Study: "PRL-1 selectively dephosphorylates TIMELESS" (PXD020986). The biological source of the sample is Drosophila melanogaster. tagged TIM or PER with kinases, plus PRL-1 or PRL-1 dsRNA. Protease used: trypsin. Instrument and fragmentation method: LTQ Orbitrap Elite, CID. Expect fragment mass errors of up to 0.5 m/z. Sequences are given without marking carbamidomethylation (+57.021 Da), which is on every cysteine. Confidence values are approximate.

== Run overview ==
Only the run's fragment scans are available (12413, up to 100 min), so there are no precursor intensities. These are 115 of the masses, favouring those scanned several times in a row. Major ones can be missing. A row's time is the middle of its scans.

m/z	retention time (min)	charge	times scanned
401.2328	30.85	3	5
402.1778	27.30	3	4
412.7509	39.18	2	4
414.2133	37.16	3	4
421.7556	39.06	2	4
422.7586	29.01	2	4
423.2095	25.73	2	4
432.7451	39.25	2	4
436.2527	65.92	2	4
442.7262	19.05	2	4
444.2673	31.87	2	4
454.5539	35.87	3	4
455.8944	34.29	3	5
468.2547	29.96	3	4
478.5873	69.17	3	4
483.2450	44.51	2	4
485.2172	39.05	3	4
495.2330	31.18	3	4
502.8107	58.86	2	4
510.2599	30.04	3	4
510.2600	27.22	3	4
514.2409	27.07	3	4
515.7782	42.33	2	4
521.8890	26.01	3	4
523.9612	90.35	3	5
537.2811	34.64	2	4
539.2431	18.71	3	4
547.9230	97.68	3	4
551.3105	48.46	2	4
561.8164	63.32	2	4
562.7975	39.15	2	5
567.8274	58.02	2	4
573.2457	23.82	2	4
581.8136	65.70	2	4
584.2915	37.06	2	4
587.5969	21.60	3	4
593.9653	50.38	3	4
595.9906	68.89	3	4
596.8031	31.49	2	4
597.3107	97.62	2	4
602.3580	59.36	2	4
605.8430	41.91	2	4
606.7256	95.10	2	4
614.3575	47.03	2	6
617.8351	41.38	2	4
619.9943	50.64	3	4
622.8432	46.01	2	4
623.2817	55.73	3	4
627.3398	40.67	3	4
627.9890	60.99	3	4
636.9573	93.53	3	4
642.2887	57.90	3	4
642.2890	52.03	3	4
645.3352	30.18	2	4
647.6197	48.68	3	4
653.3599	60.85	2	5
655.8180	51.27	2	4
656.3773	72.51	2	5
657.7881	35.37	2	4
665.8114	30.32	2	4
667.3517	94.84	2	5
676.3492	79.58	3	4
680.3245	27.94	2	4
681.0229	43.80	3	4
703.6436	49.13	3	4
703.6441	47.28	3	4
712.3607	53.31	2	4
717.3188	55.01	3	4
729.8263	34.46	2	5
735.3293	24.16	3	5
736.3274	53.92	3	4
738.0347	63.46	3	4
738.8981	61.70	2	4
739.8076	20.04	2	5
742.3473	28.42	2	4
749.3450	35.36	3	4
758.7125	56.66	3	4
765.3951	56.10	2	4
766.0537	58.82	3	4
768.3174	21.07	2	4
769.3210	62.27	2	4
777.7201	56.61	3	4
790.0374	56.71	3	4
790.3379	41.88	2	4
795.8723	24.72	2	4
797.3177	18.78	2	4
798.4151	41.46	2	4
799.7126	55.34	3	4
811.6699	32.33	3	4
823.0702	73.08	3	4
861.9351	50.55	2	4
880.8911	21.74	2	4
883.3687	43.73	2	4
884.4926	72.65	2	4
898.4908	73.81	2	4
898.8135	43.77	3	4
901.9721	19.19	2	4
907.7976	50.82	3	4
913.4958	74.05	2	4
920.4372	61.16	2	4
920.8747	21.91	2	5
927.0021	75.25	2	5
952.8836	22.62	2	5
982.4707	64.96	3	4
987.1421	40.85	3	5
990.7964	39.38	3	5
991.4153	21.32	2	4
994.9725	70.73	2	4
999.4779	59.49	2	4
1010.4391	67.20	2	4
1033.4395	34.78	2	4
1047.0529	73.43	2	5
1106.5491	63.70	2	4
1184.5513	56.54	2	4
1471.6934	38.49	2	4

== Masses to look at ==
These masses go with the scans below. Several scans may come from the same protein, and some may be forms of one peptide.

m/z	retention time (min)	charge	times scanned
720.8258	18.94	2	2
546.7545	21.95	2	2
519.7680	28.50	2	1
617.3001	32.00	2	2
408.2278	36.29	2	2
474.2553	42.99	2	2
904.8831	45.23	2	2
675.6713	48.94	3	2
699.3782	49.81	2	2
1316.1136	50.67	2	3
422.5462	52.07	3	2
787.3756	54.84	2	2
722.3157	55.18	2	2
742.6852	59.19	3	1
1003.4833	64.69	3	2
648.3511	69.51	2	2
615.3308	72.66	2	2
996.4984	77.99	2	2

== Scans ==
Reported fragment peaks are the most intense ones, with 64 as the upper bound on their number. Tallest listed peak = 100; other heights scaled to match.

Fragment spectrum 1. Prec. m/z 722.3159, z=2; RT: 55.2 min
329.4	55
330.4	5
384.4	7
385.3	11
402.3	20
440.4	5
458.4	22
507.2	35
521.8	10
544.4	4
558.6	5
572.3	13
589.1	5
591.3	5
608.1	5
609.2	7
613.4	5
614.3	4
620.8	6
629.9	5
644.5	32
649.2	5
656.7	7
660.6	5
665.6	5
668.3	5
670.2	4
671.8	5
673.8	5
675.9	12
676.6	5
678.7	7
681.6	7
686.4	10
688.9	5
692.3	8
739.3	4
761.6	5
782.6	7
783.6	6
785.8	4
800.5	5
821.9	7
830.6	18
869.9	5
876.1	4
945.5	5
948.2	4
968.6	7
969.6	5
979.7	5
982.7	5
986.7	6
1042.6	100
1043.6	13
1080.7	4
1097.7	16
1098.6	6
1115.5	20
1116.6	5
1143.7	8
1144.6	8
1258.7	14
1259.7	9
Fragment ions: 329.4 y3+ +PGR, 458.4 y4+ +E, 644.5 y5+ +W, 830.6 y6+ +W, 945.5 y7+ +D, 1042.6 y8+ +P, 521.8 y8++, 1143.7 y9+ +T, 572.3 y9++, 1258.7 y10+ +D, 629.9 y10++, 665.6 y11++ +A, 402.3 b4+, 800.5 b7+ +PDW, 986.7 b8+ +W, 1115.5 b9+ +E, 440.4 y4-H2O+, 384.4 b4-H2O+, 385.3 b4-NH3+, 968.6 b8-H2O+, 1097.7 b9-H2O+, 1043.6 y8+ M+1, 1116.6 b9+ M+1, 1259.7 y10+ M+1
Plausible peptides:
  NADTPDWWEPGR - almost certain

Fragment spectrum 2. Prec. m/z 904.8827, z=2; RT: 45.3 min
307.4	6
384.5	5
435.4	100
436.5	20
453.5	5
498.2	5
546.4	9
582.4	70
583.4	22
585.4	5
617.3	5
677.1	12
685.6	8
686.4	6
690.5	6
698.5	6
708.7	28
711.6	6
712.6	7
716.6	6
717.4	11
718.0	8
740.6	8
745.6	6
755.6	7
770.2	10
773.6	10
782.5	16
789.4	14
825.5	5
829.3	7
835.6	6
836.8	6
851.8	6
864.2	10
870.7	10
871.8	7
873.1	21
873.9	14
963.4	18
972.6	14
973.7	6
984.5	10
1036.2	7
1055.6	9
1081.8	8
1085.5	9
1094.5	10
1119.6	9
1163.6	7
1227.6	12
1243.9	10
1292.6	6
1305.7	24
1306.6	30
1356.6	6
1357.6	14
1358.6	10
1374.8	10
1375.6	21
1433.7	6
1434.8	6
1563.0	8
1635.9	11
Fragment ions: 435.4 y3+ +PYR, 582.4 y4+ +F, 711.6 y5+ +E, 825.5 y6+ +N, 972.6 y7+ +M[+15.9949], 1119.6 y8+ +M[+15.9949], 1305.7 y10+ +GE, 1433.7 y11+ +Q, 717.4 y11++, 690.5 b6+, 984.5 b8+ +M[+15.9949]M[+15.9949], 1227.6 b10+ +NE, 1374.8 b11+ +F, 1356.6 b11-H2O+, 1357.6 b11-NH3+, 436.5 y3+ M+1, 583.4 y4+ M+1, 973.7 y7+ M+1, 1358.6 b11-NH3+ M+1, 1434.8 y11+ M+1
Plausible peptides:
  FVEQGEM[+15.9949]M[+15.9949]NEFPYR - almost certain

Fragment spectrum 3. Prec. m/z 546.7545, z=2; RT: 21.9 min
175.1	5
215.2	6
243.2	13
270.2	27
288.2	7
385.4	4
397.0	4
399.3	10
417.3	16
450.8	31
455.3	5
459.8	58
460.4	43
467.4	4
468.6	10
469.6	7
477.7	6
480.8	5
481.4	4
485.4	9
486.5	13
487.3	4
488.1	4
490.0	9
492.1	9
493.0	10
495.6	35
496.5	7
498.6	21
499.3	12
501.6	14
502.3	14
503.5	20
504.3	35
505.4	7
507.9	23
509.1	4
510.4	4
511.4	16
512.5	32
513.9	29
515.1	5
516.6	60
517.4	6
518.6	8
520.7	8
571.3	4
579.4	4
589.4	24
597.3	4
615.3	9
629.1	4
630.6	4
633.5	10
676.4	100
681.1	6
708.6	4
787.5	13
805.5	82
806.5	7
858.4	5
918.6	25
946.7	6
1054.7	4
Fragment ions: 460.4 y4+, 589.4 y5+ +E, 676.4 y6+ +S, 805.5 y7+ +E, 918.6 y8+ +I, 459.8 y8++, 503.5 y9++ +S, 175.1 b2+ +SS, 288.2 b3+ +I, 417.3 b4+ +E, 504.3 b5+ +S, 633.5 b6+ +E, 946.7 b9+ +PSE, 571.3 y5-H2O+, 787.5 y7-H2O+, 270.2 b3-H2O+, 399.3 b4-H2O+, 615.3 b6-H2O+, 505.4 b5+ M+1, 806.5 y7+ M+1
Plausible peptides:
  SSIESEPSEK - almost certain

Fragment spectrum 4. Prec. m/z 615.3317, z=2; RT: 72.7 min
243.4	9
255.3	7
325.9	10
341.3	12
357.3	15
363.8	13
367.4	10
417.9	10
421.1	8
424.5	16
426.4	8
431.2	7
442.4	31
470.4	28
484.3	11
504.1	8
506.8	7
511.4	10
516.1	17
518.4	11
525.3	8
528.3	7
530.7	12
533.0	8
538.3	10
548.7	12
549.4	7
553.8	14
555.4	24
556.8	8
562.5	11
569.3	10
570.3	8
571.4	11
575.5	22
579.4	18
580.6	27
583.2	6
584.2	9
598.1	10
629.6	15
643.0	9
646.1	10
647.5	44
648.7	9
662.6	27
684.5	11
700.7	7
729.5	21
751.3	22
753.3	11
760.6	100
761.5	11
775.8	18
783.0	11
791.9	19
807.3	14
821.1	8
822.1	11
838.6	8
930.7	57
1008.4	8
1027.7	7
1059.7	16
Fragment ions: 518.4 y4+, 647.5 y5+ +E, 760.6 y6+ +I, 930.7 y8+ +GI, 1059.7 y9+ +E, 357.3 b4+, 470.4 b5+ +I, 442.4 a5+, 555.4 a6+, 684.5 a7+, 648.7 y5+ M+1, 761.5 y6+ M+1
Plausible peptides:
  GLEGIIEEIEK - almost certain

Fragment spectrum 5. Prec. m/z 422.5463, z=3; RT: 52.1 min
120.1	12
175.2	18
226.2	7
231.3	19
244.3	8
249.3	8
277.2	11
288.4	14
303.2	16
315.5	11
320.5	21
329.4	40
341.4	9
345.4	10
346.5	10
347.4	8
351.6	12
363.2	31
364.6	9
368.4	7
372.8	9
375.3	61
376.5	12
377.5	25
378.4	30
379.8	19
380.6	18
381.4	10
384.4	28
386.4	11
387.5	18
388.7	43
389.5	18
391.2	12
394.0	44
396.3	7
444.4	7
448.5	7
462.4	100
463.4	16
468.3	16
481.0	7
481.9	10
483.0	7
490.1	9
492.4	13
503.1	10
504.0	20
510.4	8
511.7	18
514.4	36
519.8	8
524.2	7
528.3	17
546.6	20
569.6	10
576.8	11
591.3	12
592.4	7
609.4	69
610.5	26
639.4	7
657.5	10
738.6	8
Fragment ions: 175.2 y1+ +R, 288.4 y2+ +L, 375.3 y3+ +S, 462.4 y4+ +S, 609.4 y5+ +F, 738.6 y6+ +E, 244.3 b2+ +DK, 528.3 b4+ +HF, 329.4 b5++ +E, 546.6 b9++, 444.4 y4-H2O+, 226.2 b2-H2O+, 363.2 b3-H2O+, 510.4 b4-H2O+, 639.4 b5-H2O+, 481.0 b8-H2O++, 120.1 F immonium, 376.5 y3+ M+1, 463.4 y4+ M+1, 610.5 y5+ M+1
Plausible peptides:
  DKHFEFSSLR - almost certain

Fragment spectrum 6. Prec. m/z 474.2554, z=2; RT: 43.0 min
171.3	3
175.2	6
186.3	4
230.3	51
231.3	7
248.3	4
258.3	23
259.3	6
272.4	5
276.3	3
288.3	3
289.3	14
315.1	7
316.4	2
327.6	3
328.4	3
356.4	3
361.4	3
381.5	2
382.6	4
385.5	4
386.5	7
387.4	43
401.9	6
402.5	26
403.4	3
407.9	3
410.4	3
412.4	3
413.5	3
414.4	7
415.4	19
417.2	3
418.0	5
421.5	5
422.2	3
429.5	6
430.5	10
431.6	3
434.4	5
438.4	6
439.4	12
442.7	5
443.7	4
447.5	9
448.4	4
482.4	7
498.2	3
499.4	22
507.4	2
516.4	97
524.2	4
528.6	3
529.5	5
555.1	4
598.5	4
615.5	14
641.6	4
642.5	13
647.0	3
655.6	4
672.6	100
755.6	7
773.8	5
Fragment ions: 175.2 y1+ +R, 289.3 y2+ +N, 402.5 y3+ +L, 516.4 y4+ +N, 615.5 y5+ +V, 672.6 y6+ +G, 276.3 b2+ +QF, 499.4 y4-NH3+, 258.3 b2-H2O+, 415.4 b4-NH3+, 529.5 b5-NH3+, 642.5 b6-NH3+, 248.3 a2+, 403.4 y3+ M+1
Plausible peptides:
  QFGVNLNR - almost certain

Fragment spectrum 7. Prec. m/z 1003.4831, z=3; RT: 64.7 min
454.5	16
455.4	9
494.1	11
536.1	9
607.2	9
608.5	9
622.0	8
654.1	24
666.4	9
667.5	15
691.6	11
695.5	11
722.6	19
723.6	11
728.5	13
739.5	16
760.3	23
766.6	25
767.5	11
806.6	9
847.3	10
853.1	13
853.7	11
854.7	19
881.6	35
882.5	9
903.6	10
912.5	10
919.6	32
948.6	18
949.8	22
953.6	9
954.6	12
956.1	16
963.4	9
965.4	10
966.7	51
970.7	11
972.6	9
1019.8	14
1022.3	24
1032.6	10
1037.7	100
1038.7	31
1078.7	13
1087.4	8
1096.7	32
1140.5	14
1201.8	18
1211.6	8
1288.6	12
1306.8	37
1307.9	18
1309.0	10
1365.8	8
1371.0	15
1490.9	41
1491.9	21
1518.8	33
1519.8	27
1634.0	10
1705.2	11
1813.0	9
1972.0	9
Fragment ions: 722.6 y6+, 882.5 y7+ +C, 1096.7 y9+ +LT, 1306.8 y11+ +PL, 654.1 y11++, 1518.8 y13+ +PD, 760.3 y13++, 1634.0 y14+ +D, 881.6 y15++ +Q, 1972.0 y17+ +PI, 1022.3 y18++ +A, 1078.7 y19++ +L, 695.5 b7+, 766.6 b8+ +A, 966.7 b10+ +SL, 1037.7 b11+ +A, 1490.9 b15+, 1201.8 b23++, 965.4 y8-H2O+, 1371.0 y26-H2O++, 667.5 a7+, 723.6 y6+ M+1, 767.5 b8+ M+1, 1038.7 b11+ M+1, 1307.9 y11+ M+1, 1491.9 b15+ M+1, 1519.8 y13+ M+1
Plausible peptides:
  LHSAQSAASLAPIQDPDPLLTCDLM[+15.9949]DGR - almost certain

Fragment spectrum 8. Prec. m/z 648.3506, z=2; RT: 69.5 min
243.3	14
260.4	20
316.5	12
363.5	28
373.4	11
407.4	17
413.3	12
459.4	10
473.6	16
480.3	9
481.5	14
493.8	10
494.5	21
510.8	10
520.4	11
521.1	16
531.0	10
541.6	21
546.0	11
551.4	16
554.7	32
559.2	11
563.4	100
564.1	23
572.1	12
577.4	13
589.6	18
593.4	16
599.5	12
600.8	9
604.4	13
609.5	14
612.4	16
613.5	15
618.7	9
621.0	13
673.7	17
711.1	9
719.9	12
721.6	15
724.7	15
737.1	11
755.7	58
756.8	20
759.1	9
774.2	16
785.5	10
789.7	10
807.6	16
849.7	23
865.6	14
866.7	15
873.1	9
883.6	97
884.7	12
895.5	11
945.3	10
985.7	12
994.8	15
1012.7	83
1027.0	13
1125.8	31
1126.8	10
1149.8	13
Fragment ions: 260.4 y2+ +LK, 407.4 y3+ +F, 494.5 y4+ +S, 755.7 y6+ +NF, 883.6 y7+ +Q, 1012.7 y8+ +E, 1125.8 y9+ +L, 563.4 y9++, 413.3 b4+, 541.6 b5+ +Q, 1149.8 b10+, 554.7 y9-H2O++, 756.8 y6+ M+1, 884.7 y7+ M+1, 1126.8 y9+ M+1
Plausible peptides:
  GILEQNFSFLK - almost certain

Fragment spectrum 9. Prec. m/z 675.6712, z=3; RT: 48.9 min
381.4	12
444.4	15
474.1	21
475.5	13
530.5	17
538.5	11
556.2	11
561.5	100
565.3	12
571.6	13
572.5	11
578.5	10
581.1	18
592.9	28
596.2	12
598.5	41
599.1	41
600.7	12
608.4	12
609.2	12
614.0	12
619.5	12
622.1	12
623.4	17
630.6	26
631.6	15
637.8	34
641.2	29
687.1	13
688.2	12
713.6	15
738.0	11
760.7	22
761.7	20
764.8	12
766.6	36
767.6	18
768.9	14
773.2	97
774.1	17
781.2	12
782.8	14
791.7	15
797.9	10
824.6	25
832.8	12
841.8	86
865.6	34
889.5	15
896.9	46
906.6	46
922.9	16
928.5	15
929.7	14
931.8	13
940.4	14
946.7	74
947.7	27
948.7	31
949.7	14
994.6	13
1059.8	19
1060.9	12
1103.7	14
Fragment ions: 444.4 y4+, 760.7 y6+ +CR, 946.7 y8+ +GE, 474.1 y8++, 1059.8 y9+ +I, 530.5 y9++, 581.1 y10++ +T, 630.6 y11++ +V, 687.1 y12++ +I, 773.2 y14++ +GD, 841.8 y15++ +H, 561.5 y15+++, 637.8 y17+++ +VE, 538.5 b5+, 766.6 b7+ +DI, 865.6 b8+ +V, 713.6 b13++, 791.7 b14++ +R, 896.9 b16++ +PL, 940.4 b17++ +S, 948.7 b9-H2O+, 767.6 b7+ M+1, 947.7 y8+ M+1, 949.7 b9-H2O+ M+1, 1060.9 y9+ M+1
Plausible peptides:
  DVEHGDIVTIGECRPLSK - almost certain

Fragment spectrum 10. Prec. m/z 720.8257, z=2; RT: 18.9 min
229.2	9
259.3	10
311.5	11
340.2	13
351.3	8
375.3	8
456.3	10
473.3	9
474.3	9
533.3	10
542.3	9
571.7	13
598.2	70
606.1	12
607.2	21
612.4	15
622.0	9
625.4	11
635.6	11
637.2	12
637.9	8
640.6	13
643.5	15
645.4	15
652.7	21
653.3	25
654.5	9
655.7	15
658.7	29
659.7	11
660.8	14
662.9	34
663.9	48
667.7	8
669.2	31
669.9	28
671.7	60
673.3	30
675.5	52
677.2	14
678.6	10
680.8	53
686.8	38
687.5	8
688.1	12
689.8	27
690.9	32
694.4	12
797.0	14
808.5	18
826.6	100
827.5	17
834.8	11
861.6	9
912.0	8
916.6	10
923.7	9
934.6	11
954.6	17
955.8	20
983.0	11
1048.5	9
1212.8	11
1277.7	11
Fragment ions: 826.6 y7+, 954.6 y8+ +K, 542.3 y9++ +E, 671.7 y11++ +EE, 229.2 b2+ +VE, 340.2 b3-H2O+, 598.2 b5-NH3+ or y10-H2O++, 827.5 y7+ M+1
Plausible peptides:
  VEEEKGENSYEK - almost certain

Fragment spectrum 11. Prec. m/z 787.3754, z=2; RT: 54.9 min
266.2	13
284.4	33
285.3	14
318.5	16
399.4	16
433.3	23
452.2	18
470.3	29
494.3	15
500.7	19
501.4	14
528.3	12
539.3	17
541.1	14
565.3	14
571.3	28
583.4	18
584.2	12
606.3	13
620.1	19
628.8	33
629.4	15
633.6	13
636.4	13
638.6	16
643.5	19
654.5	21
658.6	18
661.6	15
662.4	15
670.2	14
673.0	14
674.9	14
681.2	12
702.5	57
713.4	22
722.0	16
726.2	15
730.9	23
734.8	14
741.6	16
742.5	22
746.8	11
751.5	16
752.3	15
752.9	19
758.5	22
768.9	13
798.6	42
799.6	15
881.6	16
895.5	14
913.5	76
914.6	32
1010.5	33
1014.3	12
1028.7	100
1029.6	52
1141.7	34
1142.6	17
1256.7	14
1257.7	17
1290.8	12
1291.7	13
Fragment ions: 284.4 y2+ +HK, 399.4 y3+ +D, 470.3 y4+ +A, 583.4 y5+ +L, 654.5 y6+ +A, 741.6 y7+ +S, 798.6 y8+ +G, 913.5 y9+ +D, 1028.7 y10+ +D, 1141.7 y11+ +I, 1256.7 y12+ +D, 628.8 y12++, 702.5 y13++ +F, 318.5 b3+ +LGF, 433.3 b4+ +D, 661.6 b6+ +ID, 1290.8 b13+, 266.2 y2-H2O+, 452.2 y4-H2O+, 565.3 y5-H2O+, 636.4 y6-H2O+, 895.5 y9-H2O+, 528.3 b5-H2O+, 643.5 b6-H2O+, 758.5 b7-H2O+, 633.6 a6+, 799.6 y8+ M+1, 914.6 y9+ M+1, 1029.6 y10+ M+1, 1142.6 y11+ M+1
Plausible peptides:
  LGFDIDDGSALADHK - almost certain

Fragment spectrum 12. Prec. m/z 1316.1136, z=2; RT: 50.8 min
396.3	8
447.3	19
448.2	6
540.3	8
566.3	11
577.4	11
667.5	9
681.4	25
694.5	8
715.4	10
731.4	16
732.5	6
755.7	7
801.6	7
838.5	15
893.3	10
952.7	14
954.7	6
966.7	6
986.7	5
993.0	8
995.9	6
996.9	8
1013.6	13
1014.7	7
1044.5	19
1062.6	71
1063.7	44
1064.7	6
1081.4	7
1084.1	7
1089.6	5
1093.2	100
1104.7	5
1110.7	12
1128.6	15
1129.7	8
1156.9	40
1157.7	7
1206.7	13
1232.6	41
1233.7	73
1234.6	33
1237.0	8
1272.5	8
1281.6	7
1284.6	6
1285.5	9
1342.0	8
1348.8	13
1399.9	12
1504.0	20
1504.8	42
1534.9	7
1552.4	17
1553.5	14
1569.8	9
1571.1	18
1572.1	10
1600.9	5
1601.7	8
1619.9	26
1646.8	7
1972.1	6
Fragment ions: no assignments
Plausible peptides: not identified

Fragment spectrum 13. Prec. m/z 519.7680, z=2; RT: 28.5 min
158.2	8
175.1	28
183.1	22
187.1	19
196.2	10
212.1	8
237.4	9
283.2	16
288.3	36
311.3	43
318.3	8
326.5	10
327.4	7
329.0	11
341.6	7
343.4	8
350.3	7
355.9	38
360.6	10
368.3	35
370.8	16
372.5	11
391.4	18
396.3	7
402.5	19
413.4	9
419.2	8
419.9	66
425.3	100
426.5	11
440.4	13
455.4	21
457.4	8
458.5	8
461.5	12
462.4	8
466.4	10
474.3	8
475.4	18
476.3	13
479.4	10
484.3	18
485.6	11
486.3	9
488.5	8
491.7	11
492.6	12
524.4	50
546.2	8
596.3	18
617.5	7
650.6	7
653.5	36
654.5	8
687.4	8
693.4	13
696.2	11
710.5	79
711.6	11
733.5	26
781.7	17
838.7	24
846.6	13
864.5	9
Fragment ions: 175.1 y1+ +R, 288.3 y2+ +I, 425.3 y3+ +H, 524.4 y4+ +V, 653.5 y5+ +E, 710.5 y6+ +G, 355.9 y6++, 781.7 y7+ +A, 391.4 y7++, 838.7 y8+ +G, 419.9 y8++, 455.4 y9++ +A, 864.5 b9+, 158.2 y1-NH3+, 318.3 y5-H2O++, 183.1 b2-H2O+, 311.3 b4-H2O+, 368.3 b5-H2O+, 596.3 b7-H2O+, 733.5 b8-H2O+, 846.6 b9-H2O+, 426.5 y3+ M+1, 654.5 y5+ M+1, 711.6 y6+ M+1
Plausible peptides:
  EAGAGEVHIR - almost certain

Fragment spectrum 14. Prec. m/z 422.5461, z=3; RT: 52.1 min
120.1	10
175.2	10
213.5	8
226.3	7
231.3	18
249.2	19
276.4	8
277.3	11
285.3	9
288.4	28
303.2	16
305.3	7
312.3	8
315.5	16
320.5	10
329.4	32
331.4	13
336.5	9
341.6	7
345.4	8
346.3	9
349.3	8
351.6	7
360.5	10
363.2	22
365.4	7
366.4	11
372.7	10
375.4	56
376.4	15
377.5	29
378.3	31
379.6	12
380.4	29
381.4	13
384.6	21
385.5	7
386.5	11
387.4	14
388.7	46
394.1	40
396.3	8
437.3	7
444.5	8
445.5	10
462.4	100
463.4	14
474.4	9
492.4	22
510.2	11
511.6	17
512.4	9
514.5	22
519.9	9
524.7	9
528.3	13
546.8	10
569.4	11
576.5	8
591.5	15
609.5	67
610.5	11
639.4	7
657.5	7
The same precursor as scan 5 and at about the same time. Recurring here: that scan's b5++, y1+, y2+, y3+, y4+ and y5+.
Fragment ions: 175.2 y1+ +R, 288.4 y2+ +L, 375.4 y3+ +S, 462.4 y4+ +S, 609.5 y5+ +F, 305.3 y5++, 657.5 b5+, 329.4 b5++, 226.3 b2-H2O+, 639.4 b5-H2O+, 376.4 y3+ M+1, 463.4 y4+ M+1, 610.5 y5+ M+1
Plausible peptides:
  DKHFEFSSLR - almost certain

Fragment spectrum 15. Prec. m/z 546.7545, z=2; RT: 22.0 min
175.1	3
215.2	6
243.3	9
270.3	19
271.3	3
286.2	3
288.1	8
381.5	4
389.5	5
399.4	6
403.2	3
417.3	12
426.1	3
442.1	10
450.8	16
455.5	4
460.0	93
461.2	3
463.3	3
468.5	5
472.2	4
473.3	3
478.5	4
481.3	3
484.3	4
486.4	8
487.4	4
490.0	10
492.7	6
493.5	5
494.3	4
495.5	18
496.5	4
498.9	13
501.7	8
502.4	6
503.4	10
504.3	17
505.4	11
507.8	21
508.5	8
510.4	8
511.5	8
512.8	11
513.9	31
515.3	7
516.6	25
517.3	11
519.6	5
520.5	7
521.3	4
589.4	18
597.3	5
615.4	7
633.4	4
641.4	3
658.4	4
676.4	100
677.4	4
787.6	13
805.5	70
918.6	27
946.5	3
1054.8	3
The same precursor as scan 3 and at about the same time. The peaks in common include that scan's b6+, b9+, y5+, y6+, y7+, y8+, y8++ and y9++.
Fragment ions: 589.4 y5+, 676.4 y6+ +S, 805.5 y7+ +E, 918.6 y8+ +I, 460.0 y8++, 503.4 y9++ +S, 175.1 b2+ +SS, 417.3 b4+ +IE, 504.3 b5+ +S, 633.4 b6+ +E, 946.5 b9+ +PSE, 658.4 y6-H2O+, 270.3 b3-H2O+, 399.4 b4-H2O+, 486.4 b5-H2O+, 615.4 b6-H2O+, 677.4 y6+ M+1
Plausible peptides:
  SSIESEPSEK - almost certain

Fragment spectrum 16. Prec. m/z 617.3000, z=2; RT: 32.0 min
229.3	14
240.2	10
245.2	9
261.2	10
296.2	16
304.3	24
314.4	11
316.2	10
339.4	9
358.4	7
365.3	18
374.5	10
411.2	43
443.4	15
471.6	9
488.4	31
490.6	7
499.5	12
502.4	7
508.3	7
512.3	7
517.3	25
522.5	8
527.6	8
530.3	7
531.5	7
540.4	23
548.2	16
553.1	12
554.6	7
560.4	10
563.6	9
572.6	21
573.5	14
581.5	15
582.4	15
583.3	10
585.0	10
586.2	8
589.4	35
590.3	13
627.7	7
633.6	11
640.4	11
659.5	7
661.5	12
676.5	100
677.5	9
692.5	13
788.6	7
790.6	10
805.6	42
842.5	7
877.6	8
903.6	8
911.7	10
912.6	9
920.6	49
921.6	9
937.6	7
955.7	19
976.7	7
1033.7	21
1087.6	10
Fragment ions: 261.2 y2+ +NK, 374.5 y3+ +L, 488.4 y4+ +N, 589.4 y5+ +T, 676.5 y6+ +S, 805.6 y7+ +E, 920.6 y8+ +D, 1033.7 y9+ +L, 517.3 y9++, 553.1 y10++ +A, 314.4 b3+ +EAL, 1087.6 b10+, 659.5 y6-NH3+, 788.6 y7-NH3+, 903.6 y8-NH3+, 296.2 b3-H2O+, 411.2 b4-H2O+, 540.4 b5-H2O+, 842.5 b8-H2O+, 955.7 b9-H2O+, 530.3 a5+, 590.3 y5+ M+1, 677.5 y6+ M+1, 921.6 y8+ M+1
Plausible peptides:
  EALDESTNLNK - almost certain

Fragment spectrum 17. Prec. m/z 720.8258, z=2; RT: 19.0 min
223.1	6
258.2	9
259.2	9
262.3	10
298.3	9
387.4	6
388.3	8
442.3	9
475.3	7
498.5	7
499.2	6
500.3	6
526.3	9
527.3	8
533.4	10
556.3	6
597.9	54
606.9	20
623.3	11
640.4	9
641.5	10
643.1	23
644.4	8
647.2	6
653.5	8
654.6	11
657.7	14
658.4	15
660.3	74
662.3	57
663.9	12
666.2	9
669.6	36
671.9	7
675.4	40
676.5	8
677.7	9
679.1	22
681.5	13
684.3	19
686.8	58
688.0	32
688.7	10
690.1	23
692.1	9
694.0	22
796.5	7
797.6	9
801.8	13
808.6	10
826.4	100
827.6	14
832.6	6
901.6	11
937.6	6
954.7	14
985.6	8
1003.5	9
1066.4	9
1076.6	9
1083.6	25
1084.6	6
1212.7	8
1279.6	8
Fragment ions: 526.3 y4+, 640.4 y5+ +N, 826.4 y7+ +GE, 954.7 y8+ +K, 1083.6 y9+ +E, 1212.7 y10+ +E, 606.9 y10++, 258.2 y2-H2O+, 623.3 y5-NH3+, 937.6 y8-NH3+, 597.9 y10-H2O++, 985.6 b9-NH3+, 827.6 y7+ M+1, 1084.6 y9+ M+1
Plausible peptides:
  VEEEKGENSYEK - almost certain

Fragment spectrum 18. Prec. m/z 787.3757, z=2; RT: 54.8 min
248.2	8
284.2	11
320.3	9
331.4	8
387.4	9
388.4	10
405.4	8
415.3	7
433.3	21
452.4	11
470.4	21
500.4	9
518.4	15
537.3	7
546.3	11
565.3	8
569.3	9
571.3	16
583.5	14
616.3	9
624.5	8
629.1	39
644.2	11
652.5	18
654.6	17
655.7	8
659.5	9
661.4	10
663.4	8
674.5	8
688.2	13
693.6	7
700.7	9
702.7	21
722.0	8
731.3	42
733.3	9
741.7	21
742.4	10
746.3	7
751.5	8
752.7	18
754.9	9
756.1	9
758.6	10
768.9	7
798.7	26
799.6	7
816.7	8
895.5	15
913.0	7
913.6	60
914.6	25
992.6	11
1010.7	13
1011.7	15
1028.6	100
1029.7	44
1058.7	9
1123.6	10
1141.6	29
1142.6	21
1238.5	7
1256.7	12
The same precursor as scan 11 and at about the same time. The peaks in common include scan 11's y7+, y8+, y9+, y10+, y11+, y12+, y12++ and y13++.
Fragment ions: 284.2 y2+ +HK, 470.4 y4+ +AD, 583.5 y5+ +L, 654.6 y6+ +A, 741.7 y7+ +S, 798.7 y8+ +G, 913.6 y9+ +D, 1028.6 y10+ +D, 1141.6 y11+ +I, 571.3 y11++, 1256.7 y12+ +D, 629.1 y12++, 702.7 y13++ +F, 731.3 y14++ +G, 433.3 b4+, 546.3 b5+ +I, 661.4 b6+ +D, 452.4 y4-H2O+, 565.3 y5-H2O+, 895.5 y9-H2O+, 1010.7 y10-H2O+, 1238.5 y12-H2O+, 693.6 y13-H2O++, 415.3 b4-H2O+, 758.6 b7-H2O+, 405.4 a4+, 518.4 a5+, 655.7 y6+ M+1, 799.6 y8+ M+1, 914.6 y9+ M+1, 1029.7 y10+ M+1, 1142.6 y11+ M+1
Plausible peptides:
  LGFDIDDGSALADHK - almost certain

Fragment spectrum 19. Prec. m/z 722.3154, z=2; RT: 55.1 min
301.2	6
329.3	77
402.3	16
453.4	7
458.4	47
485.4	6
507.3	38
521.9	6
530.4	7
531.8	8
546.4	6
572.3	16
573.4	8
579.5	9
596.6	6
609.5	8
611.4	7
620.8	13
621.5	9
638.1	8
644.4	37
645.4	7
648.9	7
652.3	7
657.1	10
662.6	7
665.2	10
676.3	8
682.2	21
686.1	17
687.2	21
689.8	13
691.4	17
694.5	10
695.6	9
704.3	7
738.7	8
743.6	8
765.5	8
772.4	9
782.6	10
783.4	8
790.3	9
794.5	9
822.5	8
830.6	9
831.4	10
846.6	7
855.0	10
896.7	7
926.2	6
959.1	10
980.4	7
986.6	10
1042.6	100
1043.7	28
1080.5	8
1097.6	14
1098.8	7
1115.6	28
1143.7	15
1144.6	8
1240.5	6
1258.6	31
The same precursor as scan 1 and at about the same time. Recurring here: scan 1's y3+, y4+, y5+, y6+, y8+, y8++, y9+ and y10+.
Fragment ions: 329.3 y3+ +PGR, 458.4 y4+ +E, 644.4 y5+ +W, 830.6 y6+ +W, 1042.6 y8+ +PD, 521.9 y8++, 1143.7 y9+ +T, 1258.6 y10+ +D, 301.2 b3+ +NAD, 402.3 b4+ +T, 986.6 b8+, 1115.6 b9+ +E, 1097.6 b9-H2O+, 645.4 y5+ M+1, 1043.7 y8+ M+1, 1098.8 b9-H2O+ M+1, 1144.6 y9+ M+1
Plausible peptides:
  NADTPDWWEPGR - almost certain

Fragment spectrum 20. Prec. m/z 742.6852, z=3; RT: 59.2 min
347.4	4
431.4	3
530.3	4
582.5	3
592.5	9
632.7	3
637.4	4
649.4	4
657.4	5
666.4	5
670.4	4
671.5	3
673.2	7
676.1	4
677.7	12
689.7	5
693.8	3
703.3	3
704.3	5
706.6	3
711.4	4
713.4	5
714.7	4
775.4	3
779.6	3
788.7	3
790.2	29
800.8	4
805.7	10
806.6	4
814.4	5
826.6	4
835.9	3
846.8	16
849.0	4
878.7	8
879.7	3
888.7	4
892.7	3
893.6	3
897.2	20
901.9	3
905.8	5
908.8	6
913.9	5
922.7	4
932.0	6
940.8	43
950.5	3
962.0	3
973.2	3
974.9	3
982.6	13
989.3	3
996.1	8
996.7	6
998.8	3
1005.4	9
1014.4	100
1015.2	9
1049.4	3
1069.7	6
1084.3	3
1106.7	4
Fragment ions: 790.2 y13++, 846.8 y14++ +L, 897.2 y15++ +T, 940.8 y16++ +S, 1014.4 y17++ +F, 592.5 y15-H2O+++, 1005.4 y17-NH3++ or y17-H2O++
Plausible peptides:
  AQFSTLSM[+15.9949]LYELHNQGQDK - almost certain

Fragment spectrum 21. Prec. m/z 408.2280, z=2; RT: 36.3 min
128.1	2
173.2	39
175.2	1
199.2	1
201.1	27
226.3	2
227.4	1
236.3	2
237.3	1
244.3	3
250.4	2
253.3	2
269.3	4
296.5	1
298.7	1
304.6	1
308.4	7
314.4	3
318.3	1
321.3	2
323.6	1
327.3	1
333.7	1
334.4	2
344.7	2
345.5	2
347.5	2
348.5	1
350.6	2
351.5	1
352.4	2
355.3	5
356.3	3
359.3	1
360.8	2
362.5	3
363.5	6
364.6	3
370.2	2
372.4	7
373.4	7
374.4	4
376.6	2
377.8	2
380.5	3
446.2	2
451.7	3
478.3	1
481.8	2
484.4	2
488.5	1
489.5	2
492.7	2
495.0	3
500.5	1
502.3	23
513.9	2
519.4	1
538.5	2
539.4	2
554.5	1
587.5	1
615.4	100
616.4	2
Fragment ions: 244.3 y2+ +PK, 502.3 y4+ +EE, 615.4 y5+ +L, 308.4 y5++, 201.1 b2+ +SL, 314.4 b3+ +L, 355.3 y3-H2O+, 173.2 a2+, 616.4 y5+ M+1
Plausible peptides:
  SLLEEPK - almost certain

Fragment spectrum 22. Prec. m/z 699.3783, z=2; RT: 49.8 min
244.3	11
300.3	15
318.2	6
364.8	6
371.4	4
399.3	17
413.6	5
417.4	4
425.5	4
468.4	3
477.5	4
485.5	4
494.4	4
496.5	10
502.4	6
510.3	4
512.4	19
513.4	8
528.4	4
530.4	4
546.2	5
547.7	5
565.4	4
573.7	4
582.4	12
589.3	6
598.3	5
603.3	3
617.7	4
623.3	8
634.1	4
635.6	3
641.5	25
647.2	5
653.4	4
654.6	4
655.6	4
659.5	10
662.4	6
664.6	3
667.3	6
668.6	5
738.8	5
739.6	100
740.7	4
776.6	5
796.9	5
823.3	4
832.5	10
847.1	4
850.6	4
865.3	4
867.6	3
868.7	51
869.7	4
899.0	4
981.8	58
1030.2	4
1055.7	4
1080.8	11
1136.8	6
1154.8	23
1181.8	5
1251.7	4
Fragment ions: 244.3 y2+ +PK, 739.6 y7+, 868.7 y8+ +E, 981.8 y9+ +L, 1080.8 y10+ +V, 1181.8 y11+ +T, 318.2 b3+ +SET, 417.4 b4+ +V, 530.4 b5+ +L, 659.5 b6+ +E, 1055.7 b10+, 1154.8 b11+ +V, 1251.7 b12+ +P, 496.5 y5-NH3+, 850.6 y8-H2O+, 582.4 y11-H2O++, 300.3 b3-H2O+, 399.3 b4-H2O+, 512.4 b5-H2O+, 641.5 b6-H2O+, 867.6 b8-H2O+, 1136.8 b11-H2O+, 502.4 a5+, 740.7 y7+ M+1, 869.7 y8+ M+1
Plausible peptides:
  SETVLEPEVAVPK - almost certain

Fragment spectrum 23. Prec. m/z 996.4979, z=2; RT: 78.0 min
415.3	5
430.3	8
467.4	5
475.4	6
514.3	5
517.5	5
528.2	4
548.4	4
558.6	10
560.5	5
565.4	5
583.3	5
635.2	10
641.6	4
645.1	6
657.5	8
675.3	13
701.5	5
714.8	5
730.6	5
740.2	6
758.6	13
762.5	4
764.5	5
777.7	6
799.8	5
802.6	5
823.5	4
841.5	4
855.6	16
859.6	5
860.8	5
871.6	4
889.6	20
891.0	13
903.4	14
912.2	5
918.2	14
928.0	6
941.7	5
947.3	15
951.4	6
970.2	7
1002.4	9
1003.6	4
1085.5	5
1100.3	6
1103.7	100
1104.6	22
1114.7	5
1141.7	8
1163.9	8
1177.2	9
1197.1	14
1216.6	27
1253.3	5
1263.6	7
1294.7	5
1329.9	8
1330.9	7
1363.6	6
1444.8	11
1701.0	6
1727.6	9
Fragment ions: 560.5 y5+, 675.3 y6+ +D, 1002.4 y9+ +PTE, 1103.7 y10+ +T, 1216.6 y11+ +I, 1329.9 y12+ +L, 1444.8 y13+ +D, 548.4 b4+, 889.6 b7+ +DLI, 657.5 y6-H2O+, 1085.5 y10-H2O+, 758.6 b6-H2O+, 871.6 b7-H2O+, 1104.6 y10+ M+1, 1330.9 y12+ M+1
Plausible peptides:
  TFIWDLITPTEDGEVQK - highly likely

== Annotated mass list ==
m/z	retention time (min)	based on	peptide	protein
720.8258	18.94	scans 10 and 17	VEEEKGENSYEK	kis
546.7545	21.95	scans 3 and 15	SSIESEPSEK	kis
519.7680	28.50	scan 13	EAGAGEVHIR	nej
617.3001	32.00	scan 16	EALDESTNLNK	kis
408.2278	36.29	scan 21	SLLEEPK	kis
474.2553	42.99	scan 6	QFGVNLNR	RpS11
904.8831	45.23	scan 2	FVEQGEM[+15.9949]M[+15.9949]NEFPYR	nej
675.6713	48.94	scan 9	DVEHGDIVTIGECRPLSK	RpS11
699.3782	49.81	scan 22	SETVLEPEVAVPK	kis
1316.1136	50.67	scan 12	unknown	-
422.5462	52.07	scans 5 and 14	DKHFEFSSLR	nej
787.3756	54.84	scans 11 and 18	LGFDIDDGSALADHK	nej
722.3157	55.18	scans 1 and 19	NADTPDWWEPGR	kis
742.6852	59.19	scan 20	AQFSTLSM[+15.9949]LYELHNQGQDK	nej
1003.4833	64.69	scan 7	LHSAQSAASLAPIQDPDPLLTCDLM[+15.9949]DGR	nej
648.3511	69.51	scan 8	GILEQNFSFLK	kis
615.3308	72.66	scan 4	GLEGIIEEIEK	kis
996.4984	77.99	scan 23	TFIWDLITPTEDGEVQK	kis

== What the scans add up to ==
- Scans 1, 3, 4, 8, 10, 15, 16, 17, 19, 21, 22 and 23: 9 peptides of Kismet, isoform C (kis, B7Z002). These scans cover residues 1031-1037, 2281-2291, 2755-2771, 3518-3528, 3563-3574, 3734-3744, 3844-3855 and 3869-3891 of its 5517 residues.
- Scans 2, 5, 7, 11, 13, 14, 18 and 20: 6 peptides of histone acetyltransferase (nej, M9MS40). These scans cover residues 1978-1987, 2006-2019, 2271-2298, 2307-2316, 2318-2336 and 2379-2393 of its 3282 residues.
- Scans 6 and 9: 2 peptides of Small ribosomal subunit protein uS17 (RpS11, Q0E9B6). These scans cover residues 12-19 and 116-133 of its 155 residues.